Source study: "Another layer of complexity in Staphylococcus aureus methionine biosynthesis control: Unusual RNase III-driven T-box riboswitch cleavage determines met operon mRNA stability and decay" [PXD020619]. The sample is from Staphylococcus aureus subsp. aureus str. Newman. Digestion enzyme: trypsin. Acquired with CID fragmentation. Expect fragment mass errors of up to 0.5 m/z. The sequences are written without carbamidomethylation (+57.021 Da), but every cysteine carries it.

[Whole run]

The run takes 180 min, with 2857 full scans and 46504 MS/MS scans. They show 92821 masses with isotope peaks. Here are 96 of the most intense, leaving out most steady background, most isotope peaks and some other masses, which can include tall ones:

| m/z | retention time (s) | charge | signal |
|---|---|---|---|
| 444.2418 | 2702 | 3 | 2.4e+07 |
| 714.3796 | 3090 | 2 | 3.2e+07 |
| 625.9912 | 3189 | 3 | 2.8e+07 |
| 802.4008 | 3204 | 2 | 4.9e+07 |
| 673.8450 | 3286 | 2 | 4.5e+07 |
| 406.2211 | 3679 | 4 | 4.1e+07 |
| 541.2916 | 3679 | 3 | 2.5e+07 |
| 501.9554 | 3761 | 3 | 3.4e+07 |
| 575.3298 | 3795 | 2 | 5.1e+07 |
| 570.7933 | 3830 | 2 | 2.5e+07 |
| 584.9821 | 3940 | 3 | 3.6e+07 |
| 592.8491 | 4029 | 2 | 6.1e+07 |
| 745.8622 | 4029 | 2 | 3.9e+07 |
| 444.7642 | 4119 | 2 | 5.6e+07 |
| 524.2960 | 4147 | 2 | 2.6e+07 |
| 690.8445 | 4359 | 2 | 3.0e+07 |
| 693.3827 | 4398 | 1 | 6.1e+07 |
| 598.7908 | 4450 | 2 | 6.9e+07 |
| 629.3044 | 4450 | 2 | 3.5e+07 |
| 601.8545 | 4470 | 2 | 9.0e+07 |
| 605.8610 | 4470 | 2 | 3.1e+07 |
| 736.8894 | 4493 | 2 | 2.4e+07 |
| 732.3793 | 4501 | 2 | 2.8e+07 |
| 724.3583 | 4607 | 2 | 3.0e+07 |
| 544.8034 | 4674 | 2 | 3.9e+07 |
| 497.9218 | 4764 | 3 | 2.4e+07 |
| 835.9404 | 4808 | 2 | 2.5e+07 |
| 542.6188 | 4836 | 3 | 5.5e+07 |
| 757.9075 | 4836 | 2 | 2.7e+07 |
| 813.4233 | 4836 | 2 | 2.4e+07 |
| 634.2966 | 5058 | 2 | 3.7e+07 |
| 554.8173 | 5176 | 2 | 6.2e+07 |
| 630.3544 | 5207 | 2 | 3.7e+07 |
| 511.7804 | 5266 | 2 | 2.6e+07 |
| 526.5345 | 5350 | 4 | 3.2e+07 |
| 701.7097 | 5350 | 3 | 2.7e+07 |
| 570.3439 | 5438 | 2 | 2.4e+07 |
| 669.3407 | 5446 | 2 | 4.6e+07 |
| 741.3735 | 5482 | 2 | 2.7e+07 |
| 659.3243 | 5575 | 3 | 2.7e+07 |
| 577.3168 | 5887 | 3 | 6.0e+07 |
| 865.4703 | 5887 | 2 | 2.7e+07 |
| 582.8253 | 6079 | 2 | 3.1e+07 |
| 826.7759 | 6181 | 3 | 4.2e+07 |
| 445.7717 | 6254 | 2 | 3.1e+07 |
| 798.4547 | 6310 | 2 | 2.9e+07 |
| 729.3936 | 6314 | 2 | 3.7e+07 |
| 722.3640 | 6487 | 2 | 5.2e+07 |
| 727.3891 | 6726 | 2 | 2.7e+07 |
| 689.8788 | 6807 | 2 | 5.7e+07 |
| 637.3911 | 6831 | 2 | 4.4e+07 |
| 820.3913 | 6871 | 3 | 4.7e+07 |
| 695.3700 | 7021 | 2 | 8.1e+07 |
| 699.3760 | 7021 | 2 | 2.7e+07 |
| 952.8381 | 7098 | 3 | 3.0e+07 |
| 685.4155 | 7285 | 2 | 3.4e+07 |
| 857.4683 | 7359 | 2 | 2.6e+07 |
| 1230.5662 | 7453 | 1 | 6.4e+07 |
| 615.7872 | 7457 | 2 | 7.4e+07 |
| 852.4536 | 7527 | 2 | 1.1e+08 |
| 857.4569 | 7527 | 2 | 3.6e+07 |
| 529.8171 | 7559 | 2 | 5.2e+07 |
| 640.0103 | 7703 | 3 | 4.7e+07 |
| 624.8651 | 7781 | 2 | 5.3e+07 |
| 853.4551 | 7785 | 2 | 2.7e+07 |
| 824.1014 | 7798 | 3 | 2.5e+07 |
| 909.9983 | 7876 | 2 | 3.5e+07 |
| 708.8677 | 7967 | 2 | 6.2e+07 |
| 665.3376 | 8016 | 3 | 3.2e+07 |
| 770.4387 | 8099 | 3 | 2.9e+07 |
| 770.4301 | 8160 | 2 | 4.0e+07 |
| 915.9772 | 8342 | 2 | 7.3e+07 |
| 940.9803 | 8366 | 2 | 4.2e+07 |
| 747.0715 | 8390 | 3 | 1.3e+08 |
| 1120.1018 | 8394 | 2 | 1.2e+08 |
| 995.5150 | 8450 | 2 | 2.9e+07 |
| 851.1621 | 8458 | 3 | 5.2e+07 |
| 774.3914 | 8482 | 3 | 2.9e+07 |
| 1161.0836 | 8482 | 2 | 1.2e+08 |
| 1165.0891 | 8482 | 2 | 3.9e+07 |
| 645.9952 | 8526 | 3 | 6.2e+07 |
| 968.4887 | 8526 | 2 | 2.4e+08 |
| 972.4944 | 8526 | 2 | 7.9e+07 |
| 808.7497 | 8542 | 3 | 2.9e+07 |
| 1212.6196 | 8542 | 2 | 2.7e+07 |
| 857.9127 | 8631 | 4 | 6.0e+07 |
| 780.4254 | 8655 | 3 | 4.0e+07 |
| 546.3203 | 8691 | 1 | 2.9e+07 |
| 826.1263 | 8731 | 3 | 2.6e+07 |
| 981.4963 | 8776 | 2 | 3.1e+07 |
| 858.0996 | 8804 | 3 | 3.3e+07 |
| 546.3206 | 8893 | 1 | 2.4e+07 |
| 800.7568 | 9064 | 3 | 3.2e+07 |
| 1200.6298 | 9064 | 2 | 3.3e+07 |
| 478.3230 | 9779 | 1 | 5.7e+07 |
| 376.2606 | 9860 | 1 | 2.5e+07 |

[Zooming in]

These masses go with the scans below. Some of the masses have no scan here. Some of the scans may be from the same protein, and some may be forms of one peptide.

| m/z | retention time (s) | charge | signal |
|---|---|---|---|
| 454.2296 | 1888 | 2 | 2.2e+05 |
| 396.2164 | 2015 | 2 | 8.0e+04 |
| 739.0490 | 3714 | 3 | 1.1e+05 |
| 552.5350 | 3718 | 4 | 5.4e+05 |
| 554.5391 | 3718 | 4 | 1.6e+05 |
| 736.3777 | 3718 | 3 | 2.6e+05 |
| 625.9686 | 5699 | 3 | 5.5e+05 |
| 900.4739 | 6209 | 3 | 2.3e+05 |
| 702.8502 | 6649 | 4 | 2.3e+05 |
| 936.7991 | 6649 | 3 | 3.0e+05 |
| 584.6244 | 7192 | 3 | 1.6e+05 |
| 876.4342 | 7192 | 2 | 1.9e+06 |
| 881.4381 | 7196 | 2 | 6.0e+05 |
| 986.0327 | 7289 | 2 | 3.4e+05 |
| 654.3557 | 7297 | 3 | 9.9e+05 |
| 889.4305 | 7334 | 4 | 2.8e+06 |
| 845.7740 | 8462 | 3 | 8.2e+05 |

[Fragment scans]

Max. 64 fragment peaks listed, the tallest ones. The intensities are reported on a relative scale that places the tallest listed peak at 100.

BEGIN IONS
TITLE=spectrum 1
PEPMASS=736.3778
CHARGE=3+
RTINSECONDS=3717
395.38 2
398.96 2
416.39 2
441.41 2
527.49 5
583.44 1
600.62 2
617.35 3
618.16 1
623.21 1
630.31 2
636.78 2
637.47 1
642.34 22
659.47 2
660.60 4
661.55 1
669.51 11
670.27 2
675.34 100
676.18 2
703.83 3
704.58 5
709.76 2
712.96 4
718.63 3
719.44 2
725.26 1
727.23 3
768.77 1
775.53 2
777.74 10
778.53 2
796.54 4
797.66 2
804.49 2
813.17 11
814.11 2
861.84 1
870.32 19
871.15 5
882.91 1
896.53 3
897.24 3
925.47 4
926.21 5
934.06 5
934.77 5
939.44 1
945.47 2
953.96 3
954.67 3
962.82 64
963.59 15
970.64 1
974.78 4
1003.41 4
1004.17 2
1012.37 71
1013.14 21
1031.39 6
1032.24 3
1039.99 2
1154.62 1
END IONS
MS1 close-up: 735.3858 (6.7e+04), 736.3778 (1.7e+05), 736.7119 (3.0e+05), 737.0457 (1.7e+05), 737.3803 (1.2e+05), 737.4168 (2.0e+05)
Assigned peaks: {"416.39": "y4+", "659.47": "y6+ +QD", "796.54": "y7+ +H", "527.49": "y10++ +SGI", "660.60": "y12++ +HE", "703.83": "y13++ +S", "777.74": "y14++ +F", "813.17": "y15++ +A", "934.06": "y17++ +QN", "962.82": "y18++ +G", "1012.37": "y19++ +V", "675.34": "y19+++", "896.53": "b17++", "642.34": "y6-NH3+ or y18+++", "870.32": "y16++ or b9-H2O+", "797.66": "y7+ isotope"}
Putative peptide: AIVGQNAFSHESGIHQDGVLK
P(correct): 0.99
Lower-ranked matches: none close

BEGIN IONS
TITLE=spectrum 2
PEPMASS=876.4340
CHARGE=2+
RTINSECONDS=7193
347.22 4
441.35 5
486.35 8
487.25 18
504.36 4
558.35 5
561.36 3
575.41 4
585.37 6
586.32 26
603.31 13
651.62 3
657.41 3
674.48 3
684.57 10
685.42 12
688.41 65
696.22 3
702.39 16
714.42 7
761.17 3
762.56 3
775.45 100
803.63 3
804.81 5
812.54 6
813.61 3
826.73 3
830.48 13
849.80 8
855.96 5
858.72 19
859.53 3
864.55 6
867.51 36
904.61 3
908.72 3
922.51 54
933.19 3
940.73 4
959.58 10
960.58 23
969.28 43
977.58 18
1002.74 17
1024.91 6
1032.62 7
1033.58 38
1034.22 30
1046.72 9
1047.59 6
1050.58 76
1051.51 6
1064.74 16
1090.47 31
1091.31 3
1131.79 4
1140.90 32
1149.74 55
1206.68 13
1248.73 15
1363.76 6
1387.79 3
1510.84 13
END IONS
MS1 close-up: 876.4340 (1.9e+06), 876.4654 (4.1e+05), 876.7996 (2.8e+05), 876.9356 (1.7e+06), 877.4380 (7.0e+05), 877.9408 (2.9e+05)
Assigned peaks: {"347.22": "y3+ +ATR", "688.41": "y6+ +PED", "775.45": "y7+ +S", "922.51": "y8+ +F", "1050.58": "y9+ +Q", "1149.74": "y10+ +V", "1248.73": "y11+ +V", "1363.76": "y12+ +D", "1510.84": "y13+ +F", "504.36": "b4+", "603.31": "b5+ +V", "702.39": "b6+ +V", "830.48": "b7+ +Q", "977.58": "b8+ +F", "1064.74": "b9+ +S", "904.61": "y8-H2O+", "1032.62": "y9-H2O+", "1033.58": "y9-NH3+", "486.35": "b4-H2O+", "487.25": "b4-NH3+", "585.37": "b5-H2O+", "586.32": "b5-NH3+", "684.57": "b6-H2O+", "685.42": "b6-NH3+", "959.58": "b8-H2O+", "960.58": "b8-NH3+", "1046.72": "b9-H2O+", "1387.79": "b12-H2O+", "674.48": "a6+", "867.51": "precursor-H2O++", "1051.51": "y9+ isotope"}
Putative peptide: QLFDVVQFSPEDATR
P(correct): 0.99
Lower-ranked matches: none close

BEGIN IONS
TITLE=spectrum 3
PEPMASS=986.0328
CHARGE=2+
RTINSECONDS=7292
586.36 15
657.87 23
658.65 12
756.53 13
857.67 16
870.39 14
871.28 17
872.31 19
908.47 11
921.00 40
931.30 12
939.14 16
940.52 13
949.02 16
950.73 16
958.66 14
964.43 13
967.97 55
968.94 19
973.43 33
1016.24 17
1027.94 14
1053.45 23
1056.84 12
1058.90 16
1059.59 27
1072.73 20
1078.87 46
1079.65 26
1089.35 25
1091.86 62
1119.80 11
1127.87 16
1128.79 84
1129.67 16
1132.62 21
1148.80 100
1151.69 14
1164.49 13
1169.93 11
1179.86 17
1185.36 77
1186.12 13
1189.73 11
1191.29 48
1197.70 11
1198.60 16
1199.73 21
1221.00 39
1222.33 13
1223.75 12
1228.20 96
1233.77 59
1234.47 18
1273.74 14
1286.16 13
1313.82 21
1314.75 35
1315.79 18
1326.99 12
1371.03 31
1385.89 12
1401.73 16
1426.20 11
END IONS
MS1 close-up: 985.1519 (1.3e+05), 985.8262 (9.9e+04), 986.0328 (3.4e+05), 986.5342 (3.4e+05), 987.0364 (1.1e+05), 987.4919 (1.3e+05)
Assigned peaks: {"586.36": "y5+", "756.53": "y7+ +AV", "958.66": "y9+ +TT", "1059.59": "y10+ +T", "1273.74": "y12+ +TL", "1401.73": "y13+ +Q", "1385.89": "b14+", "940.52": "y9-H2O+", "1197.70": "b12-H2O+", "1198.60": "b12-NH3+"}
Putative peptide: SVQAIAQTLTTTAVCGLAR[Label:13C(6)15N(4)]
P(correct): 0.60
Lower-ranked matches: none close

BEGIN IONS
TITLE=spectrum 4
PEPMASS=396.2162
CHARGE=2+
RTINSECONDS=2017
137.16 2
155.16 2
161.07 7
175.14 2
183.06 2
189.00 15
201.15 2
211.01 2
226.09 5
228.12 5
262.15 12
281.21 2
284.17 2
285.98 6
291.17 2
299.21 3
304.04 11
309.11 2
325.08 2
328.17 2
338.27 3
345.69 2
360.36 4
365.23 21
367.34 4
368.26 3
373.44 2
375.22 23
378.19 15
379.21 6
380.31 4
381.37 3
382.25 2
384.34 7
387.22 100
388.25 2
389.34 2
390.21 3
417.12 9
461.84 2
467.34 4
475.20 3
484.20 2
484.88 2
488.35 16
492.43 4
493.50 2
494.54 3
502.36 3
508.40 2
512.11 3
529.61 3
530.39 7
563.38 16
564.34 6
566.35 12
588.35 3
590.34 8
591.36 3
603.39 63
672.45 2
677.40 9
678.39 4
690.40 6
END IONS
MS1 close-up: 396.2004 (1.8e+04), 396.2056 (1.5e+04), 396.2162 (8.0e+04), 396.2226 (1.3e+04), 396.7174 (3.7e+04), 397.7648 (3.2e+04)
Assigned peaks: {"175.14": "y1+ +R", "262.15": "y2+ +S", "375.22": "y3+ +I", "488.35": "y4+ +L", "603.39": "y5+ +D", "690.40": "y6+ +S", "189.00": "b2+ +TS", "304.04": "b3+ +D", "417.12": "b4+ +L", "530.39": "b5+ +I", "161.07": "a2+", "387.22": "precursor-H2O++"}
Putative peptide: TSDLISR
P(correct): 0.99
Lower-ranked matches: none close

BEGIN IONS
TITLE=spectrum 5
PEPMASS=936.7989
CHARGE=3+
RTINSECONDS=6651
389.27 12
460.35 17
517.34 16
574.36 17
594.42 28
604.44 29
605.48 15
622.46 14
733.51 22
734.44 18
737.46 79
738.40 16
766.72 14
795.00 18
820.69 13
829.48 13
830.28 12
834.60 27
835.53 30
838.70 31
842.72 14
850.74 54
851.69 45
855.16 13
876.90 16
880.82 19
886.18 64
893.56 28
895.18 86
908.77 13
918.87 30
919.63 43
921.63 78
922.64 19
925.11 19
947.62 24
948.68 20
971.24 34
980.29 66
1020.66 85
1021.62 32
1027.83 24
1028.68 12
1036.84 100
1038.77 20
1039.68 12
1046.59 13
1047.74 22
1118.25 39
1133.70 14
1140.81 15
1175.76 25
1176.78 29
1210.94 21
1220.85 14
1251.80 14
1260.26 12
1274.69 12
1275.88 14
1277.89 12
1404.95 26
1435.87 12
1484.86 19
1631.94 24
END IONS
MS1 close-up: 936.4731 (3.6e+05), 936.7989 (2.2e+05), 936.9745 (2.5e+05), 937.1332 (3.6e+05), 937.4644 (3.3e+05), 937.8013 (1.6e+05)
Assigned peaks: {"389.27": "y3+ +VDR", "460.35": "y4+ +A", "574.36": "y5+ +N", "737.46": "y6+ +Y", "850.74": "y7+ +I", "921.63": "y8+ +A", "1020.66": "y9+ +V", "1133.70": "y10+ +I", "1220.85": "y11+ +S", "1277.89": "y12+ +G", "1435.87": "y14+ +GT", "919.63": "y18++", "795.00": "b15++", "838.70": "b16++ +S", "895.18": "b17++ +I", "980.29": "b19++ +VA", "1036.84": "b20++ +I", "1118.25": "b21++ +Y", "1210.94": "b23++ +NA", "1260.26": "b24++ +V", "829.48": "b16-H2O++", "886.18": "b17-H2O++", "1027.83": "b20-H2O++", "738.40": "y6+ isotope", "922.64": "y8+ isotope", "1021.62": "y9+ isotope"}
Putative peptide: DKEGHIYQDSSIGTGSIVAIYNAVDR
P(correct): 0.99
Lower-ranked matches: none close

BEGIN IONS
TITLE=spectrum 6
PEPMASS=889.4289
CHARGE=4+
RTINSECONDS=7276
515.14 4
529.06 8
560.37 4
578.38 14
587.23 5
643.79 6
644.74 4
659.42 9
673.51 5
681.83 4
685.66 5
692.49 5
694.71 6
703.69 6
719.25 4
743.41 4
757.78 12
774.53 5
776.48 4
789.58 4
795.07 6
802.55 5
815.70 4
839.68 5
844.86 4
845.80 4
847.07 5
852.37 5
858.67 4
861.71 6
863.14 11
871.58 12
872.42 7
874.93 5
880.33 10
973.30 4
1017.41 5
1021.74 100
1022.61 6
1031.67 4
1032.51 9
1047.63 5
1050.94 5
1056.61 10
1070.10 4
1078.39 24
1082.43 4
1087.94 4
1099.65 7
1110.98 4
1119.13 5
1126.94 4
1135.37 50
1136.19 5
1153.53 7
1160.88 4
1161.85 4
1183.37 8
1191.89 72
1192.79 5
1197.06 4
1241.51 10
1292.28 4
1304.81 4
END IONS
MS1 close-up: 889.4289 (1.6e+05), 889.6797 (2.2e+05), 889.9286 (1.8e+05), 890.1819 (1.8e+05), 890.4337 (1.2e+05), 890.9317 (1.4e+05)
Assigned peaks: {"1021.74": "y17++", "1078.39": "y18++ +I", "1135.37": "y19++ +N", "1191.89": "y20++ +I", "1241.51": "y21++ +V", "560.37": "b5+", "659.42": "b6+ +V", "863.14": "b17++", "1056.61": "y29+++ or b11-H2O+"}
Putative peptide: CVQTAVDAGATVINIPDTVGYSYHDEYAHIFK
P(correct): 0.90
Lower-ranked matches: none close

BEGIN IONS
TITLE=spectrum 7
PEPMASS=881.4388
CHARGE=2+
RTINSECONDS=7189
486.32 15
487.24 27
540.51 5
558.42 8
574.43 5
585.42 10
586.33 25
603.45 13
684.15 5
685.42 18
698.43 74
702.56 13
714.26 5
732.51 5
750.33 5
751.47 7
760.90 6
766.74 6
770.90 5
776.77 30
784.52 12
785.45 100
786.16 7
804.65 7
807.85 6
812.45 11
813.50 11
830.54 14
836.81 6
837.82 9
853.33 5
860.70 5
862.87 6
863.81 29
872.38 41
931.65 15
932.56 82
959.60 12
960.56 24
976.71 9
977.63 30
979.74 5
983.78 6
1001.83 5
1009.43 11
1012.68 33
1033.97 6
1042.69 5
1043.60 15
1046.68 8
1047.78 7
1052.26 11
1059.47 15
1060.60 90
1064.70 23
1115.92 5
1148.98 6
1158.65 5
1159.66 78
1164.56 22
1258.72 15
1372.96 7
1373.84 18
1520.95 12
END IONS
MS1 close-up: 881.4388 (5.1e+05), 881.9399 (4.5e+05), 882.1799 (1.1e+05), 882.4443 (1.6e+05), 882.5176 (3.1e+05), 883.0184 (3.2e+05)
Against scan 2, the neutral mass is about 10.01 Da heavier. The peaks in common include scan 2's b5+, b6+, b7+, b8+ and b9+. Moved by the same mass: that scan's y6+ to 698.43, y7+ to 785.45, y8+ to 932.56, y9+ to 1060.60, y10+ to 1159.66.
Assigned peaks: {"698.43": "y6+", "785.45": "y7+ +S", "932.56": "y8+ +F", "1060.60": "y9+ +Q", "1159.66": "y10+ +V", "1258.72": "y11+ +V", "1373.84": "y12+ +D", "1520.95": "y13+ +F", "760.90": "y13++", "603.45": "b5+", "702.56": "b6+ +V", "830.54": "b7+ +Q", "977.63": "b8+ +F", "1064.70": "b9+ +S", "1042.69": "y9-H2O+", "1043.60": "y9-NH3+", "486.32": "b4-H2O+", "487.24": "b4-NH3+", "585.42": "b5-H2O+", "586.33": "b5-NH3+", "685.42": "b6-NH3+", "812.45": "b7-H2O+", "959.60": "b8-H2O+", "960.56": "b8-NH3+", "1046.68": "b9-H2O+", "872.38": "precursor-H2O++"}
Putative peptide: QLFDVVQFSPEDATR[Label:13C(6)15N(4)]
P(correct): 0.99
Lower-ranked matches: none close

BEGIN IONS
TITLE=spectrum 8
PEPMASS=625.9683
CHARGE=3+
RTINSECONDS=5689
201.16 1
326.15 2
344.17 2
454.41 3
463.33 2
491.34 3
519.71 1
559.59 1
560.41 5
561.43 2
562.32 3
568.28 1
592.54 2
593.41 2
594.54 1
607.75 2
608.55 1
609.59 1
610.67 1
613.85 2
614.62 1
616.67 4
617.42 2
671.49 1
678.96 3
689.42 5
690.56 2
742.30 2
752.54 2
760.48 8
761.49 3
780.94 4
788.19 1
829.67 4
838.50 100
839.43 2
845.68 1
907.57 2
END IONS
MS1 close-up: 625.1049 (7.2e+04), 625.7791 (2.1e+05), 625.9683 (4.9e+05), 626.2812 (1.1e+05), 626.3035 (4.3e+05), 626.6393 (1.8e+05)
Assigned peaks: {"593.41": "y5+", "678.96": "y12++", "780.94": "y14++ +GF", "838.50": "y15++ +N[Deamidated]", "689.42": "y6-NH3+", "690.56": "y6-NH3+ isotope"}
Putative peptide: TVN[Deamidated]GFGIDHDILQASCK
P(correct): 0.85
Lower-ranked matches: none close

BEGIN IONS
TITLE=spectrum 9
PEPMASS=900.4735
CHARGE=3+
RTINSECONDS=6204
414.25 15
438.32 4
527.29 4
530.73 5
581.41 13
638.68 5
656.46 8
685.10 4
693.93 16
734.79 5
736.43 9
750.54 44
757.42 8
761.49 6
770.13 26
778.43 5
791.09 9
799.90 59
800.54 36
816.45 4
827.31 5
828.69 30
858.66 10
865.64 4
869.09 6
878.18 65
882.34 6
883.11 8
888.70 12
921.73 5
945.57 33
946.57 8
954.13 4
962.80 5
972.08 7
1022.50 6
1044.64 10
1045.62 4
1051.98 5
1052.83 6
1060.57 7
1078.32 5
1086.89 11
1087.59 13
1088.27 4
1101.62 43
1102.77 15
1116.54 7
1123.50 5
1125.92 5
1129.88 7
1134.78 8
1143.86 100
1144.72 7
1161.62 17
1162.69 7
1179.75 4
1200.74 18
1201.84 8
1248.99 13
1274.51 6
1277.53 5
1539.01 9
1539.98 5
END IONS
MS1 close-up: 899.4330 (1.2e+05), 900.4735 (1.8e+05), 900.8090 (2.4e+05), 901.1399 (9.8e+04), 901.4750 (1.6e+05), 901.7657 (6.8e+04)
Assigned peaks: {"414.25": "y4+", "656.46": "y6+ +EL", "757.42": "y7+ +T", "858.66": "y8+ +T", "945.57": "y9+ +S", "1044.64": "y10+ +V", "1101.62": "y11+ +G", "1200.74": "y12+ +V", "1539.01": "y15+ +PQL", "770.13": "y15++", "816.45": "b6+", "1060.57": "b8+ +IM", "1161.62": "b9+ +T", "581.41": "b9++", "693.93": "b11++ +PQ", "750.54": "b12++ +L", "799.90": "b13++ +V", "828.69": "b14++ +G", "878.18": "b15++ +V", "921.73": "b16++ +S", "972.08": "b17++ +T", "1022.50": "b18++ +T", "1086.89": "b19++ +E", "1143.86": "b20++ +L", "1248.99": "b22++ +PL", "791.09": "b13-H2O++", "869.09": "b15-H2O++", "946.57": "y9+ isotope", "1045.62": "y10+ isotope", "1102.77": "y11+ isotope", "1162.69": "b9+ isotope", "1201.84": "y12+ isotope", "1539.98": "y15+ isotope"}
Putative peptide: HRETYEIMTPQLVGVSTTELPLGK
P(correct): 0.99
Lower-ranked matches: none close

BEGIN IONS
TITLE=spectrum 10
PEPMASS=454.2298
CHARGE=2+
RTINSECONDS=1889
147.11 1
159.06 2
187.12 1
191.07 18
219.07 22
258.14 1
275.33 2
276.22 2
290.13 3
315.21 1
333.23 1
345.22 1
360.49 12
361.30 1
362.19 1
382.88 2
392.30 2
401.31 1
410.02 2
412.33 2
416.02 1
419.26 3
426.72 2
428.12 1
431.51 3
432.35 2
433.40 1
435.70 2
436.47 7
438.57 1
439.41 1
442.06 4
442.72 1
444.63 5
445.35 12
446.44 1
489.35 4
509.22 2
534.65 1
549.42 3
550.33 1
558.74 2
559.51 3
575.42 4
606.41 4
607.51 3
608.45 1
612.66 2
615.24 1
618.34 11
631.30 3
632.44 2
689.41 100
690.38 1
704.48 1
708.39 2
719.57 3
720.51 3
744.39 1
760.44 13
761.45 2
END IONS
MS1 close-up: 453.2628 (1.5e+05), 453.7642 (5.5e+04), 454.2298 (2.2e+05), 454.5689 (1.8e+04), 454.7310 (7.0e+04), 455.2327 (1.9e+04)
Assigned peaks: {"489.35": "y4+", "618.34": "y5+ +E", "689.41": "y6+ +A", "760.44": "y7+ +A", "219.07": "b2+ +FA", "290.13": "b3+ +A", "419.26": "b4+ +E", "191.07": "a2+", "445.35": "precursor-H2O++", "690.38": "y6+ isotope"}
Putative peptide: FAAENVEK
P(correct): 0.99
Lower-ranked matches: none close

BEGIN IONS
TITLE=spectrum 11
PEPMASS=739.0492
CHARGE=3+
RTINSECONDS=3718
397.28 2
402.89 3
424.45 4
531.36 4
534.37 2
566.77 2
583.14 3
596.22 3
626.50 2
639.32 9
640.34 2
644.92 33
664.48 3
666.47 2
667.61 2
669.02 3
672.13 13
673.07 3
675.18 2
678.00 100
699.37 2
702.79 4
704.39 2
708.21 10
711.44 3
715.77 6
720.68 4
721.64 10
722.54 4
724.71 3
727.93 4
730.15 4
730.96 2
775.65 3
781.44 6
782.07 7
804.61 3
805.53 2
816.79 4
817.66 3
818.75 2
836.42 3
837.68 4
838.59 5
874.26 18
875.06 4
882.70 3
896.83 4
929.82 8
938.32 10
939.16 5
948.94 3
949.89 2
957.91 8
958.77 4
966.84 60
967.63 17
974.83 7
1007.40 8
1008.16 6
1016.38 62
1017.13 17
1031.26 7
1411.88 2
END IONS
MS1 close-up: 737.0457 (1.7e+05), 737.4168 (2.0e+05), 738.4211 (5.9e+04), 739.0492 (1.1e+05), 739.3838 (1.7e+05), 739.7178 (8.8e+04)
Relative to scan 1, this peptide measures about 8.01 Da heavier. Moved by the same mass, divided by the ion's charge: scan 1's y4+ to 424.45, y7+ to 804.61, y10++ to 531.36, y12++ to 664.48, y13++ to 708.21.
Assigned peaks: {"424.45": "y4+", "804.61": "y7+ +HQD", "531.36": "y10++ +SGI", "664.48": "y12++ +HE", "708.21": "y13++ +S", "781.44": "y14++ +F", "874.26": "y16++ +NA", "938.32": "y17++ +Q", "966.84": "y18++ +G", "644.92": "y18+++", "1016.38": "y19++ +V", "678.00": "y19+++", "1411.88": "b14+", "1031.26": "b20++", "929.82": "y17-NH3++", "672.13": "y19-NH3+++ or y19-H2O+++", "805.53": "y7+ isotope"}
Putative peptide: AIVGQNAFSHESGIHQDGVLK[Label:13C(6)15N(2)]
P(correct): 0.99
Lower-ranked matches: none close

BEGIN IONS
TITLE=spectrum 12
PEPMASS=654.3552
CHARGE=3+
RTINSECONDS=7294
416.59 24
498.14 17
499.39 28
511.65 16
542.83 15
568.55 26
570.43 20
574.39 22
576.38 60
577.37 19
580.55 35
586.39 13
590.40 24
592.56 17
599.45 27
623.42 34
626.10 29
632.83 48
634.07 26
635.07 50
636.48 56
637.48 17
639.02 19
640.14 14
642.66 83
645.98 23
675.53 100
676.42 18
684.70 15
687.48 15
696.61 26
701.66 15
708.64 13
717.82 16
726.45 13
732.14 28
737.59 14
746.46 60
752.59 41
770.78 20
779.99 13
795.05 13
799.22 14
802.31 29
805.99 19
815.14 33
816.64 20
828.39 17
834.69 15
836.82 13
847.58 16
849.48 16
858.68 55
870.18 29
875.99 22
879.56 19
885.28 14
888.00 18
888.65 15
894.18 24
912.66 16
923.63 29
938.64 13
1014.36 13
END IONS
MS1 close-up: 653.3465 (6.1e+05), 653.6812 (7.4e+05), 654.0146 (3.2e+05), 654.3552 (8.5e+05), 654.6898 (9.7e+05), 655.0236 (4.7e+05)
Assigned peaks: {"576.38": "y5+", "675.53": "y6+ +V", "746.46": "y7+ +A", "847.58": "y8+ +T", "632.83": "y12++", "696.61": "y13++ +Q", "732.14": "y14++ +A", "888.00": "y17++ +QAI", "499.39": "b5+", "570.43": "b6+ +A", "912.66": "b9+ +QTL", "858.68": "b17++", "894.18": "b18++ +A", "635.07": "b13-H2O++", "577.37": "y5+ isotope", "676.42": "y6+ isotope"}
Putative peptide: SVQAIAQTLTTTAVCGLAR
P(correct): 0.99
Lower-ranked matches: none close

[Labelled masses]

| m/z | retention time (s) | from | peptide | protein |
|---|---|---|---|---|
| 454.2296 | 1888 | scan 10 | FAAENVEK | leuA |
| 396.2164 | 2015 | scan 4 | TSDLISR | leuA |
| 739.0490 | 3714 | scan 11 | AIVGQNAFSHESGIHQDGVLK[Label:13C(6)15N(2)] | leuA |
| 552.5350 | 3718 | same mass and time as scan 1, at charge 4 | AIVGQNAFSHESGIHQDGVLK | leuA |
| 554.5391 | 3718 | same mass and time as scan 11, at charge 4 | AIVGQNAFSHESGIHQDGVLK[Label:13C(6)15N(2)] | leuA |
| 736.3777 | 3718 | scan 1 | AIVGQNAFSHESGIHQDGVLK | leuA |
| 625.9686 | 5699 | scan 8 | TVN[Deamidated]GFGIDHDILQASCK | leuA |
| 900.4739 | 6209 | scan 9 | HRETYEIMTPQLVGVSTTELPLGK | leuA |
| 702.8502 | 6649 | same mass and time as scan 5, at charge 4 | DKEGHIYQDSSIGTGSIVAIYNAVDR | leuA |
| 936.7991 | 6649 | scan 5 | DKEGHIYQDSSIGTGSIVAIYNAVDR | leuA |
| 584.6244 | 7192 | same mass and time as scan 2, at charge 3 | QLFDVVQFSPEDATR | leuA |
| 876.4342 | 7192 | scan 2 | QLFDVVQFSPEDATR | leuA |
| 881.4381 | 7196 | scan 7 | QLFDVVQFSPEDATR[Label:13C(6)15N(4)] | leuA |
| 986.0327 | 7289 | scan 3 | SVQAIAQTLTTTAVCGLAR[Label:13C(6)15N(4)] (uncertain) | leuA, if the peptide is right |
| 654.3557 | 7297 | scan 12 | SVQAIAQTLTTTAVCGLAR | leuA |
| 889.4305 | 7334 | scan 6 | CVQTAVDAGATVINIPDTVGYSYHDEYAHIFK | leuA |
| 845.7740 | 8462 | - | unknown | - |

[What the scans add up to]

- Scans 1, 2, 4, 5, 6, 7, 8, 9, 10, 11 and 12: 9 peptides of 2-isopropylmalate synthase (leuA, A6QIQ3). These scans cover residues 57-75, 131-145, 154-185, 269-275, 286-330, 413-438, 474-490 and 499-506 of its 509 residues. Scan 3 may belong here too.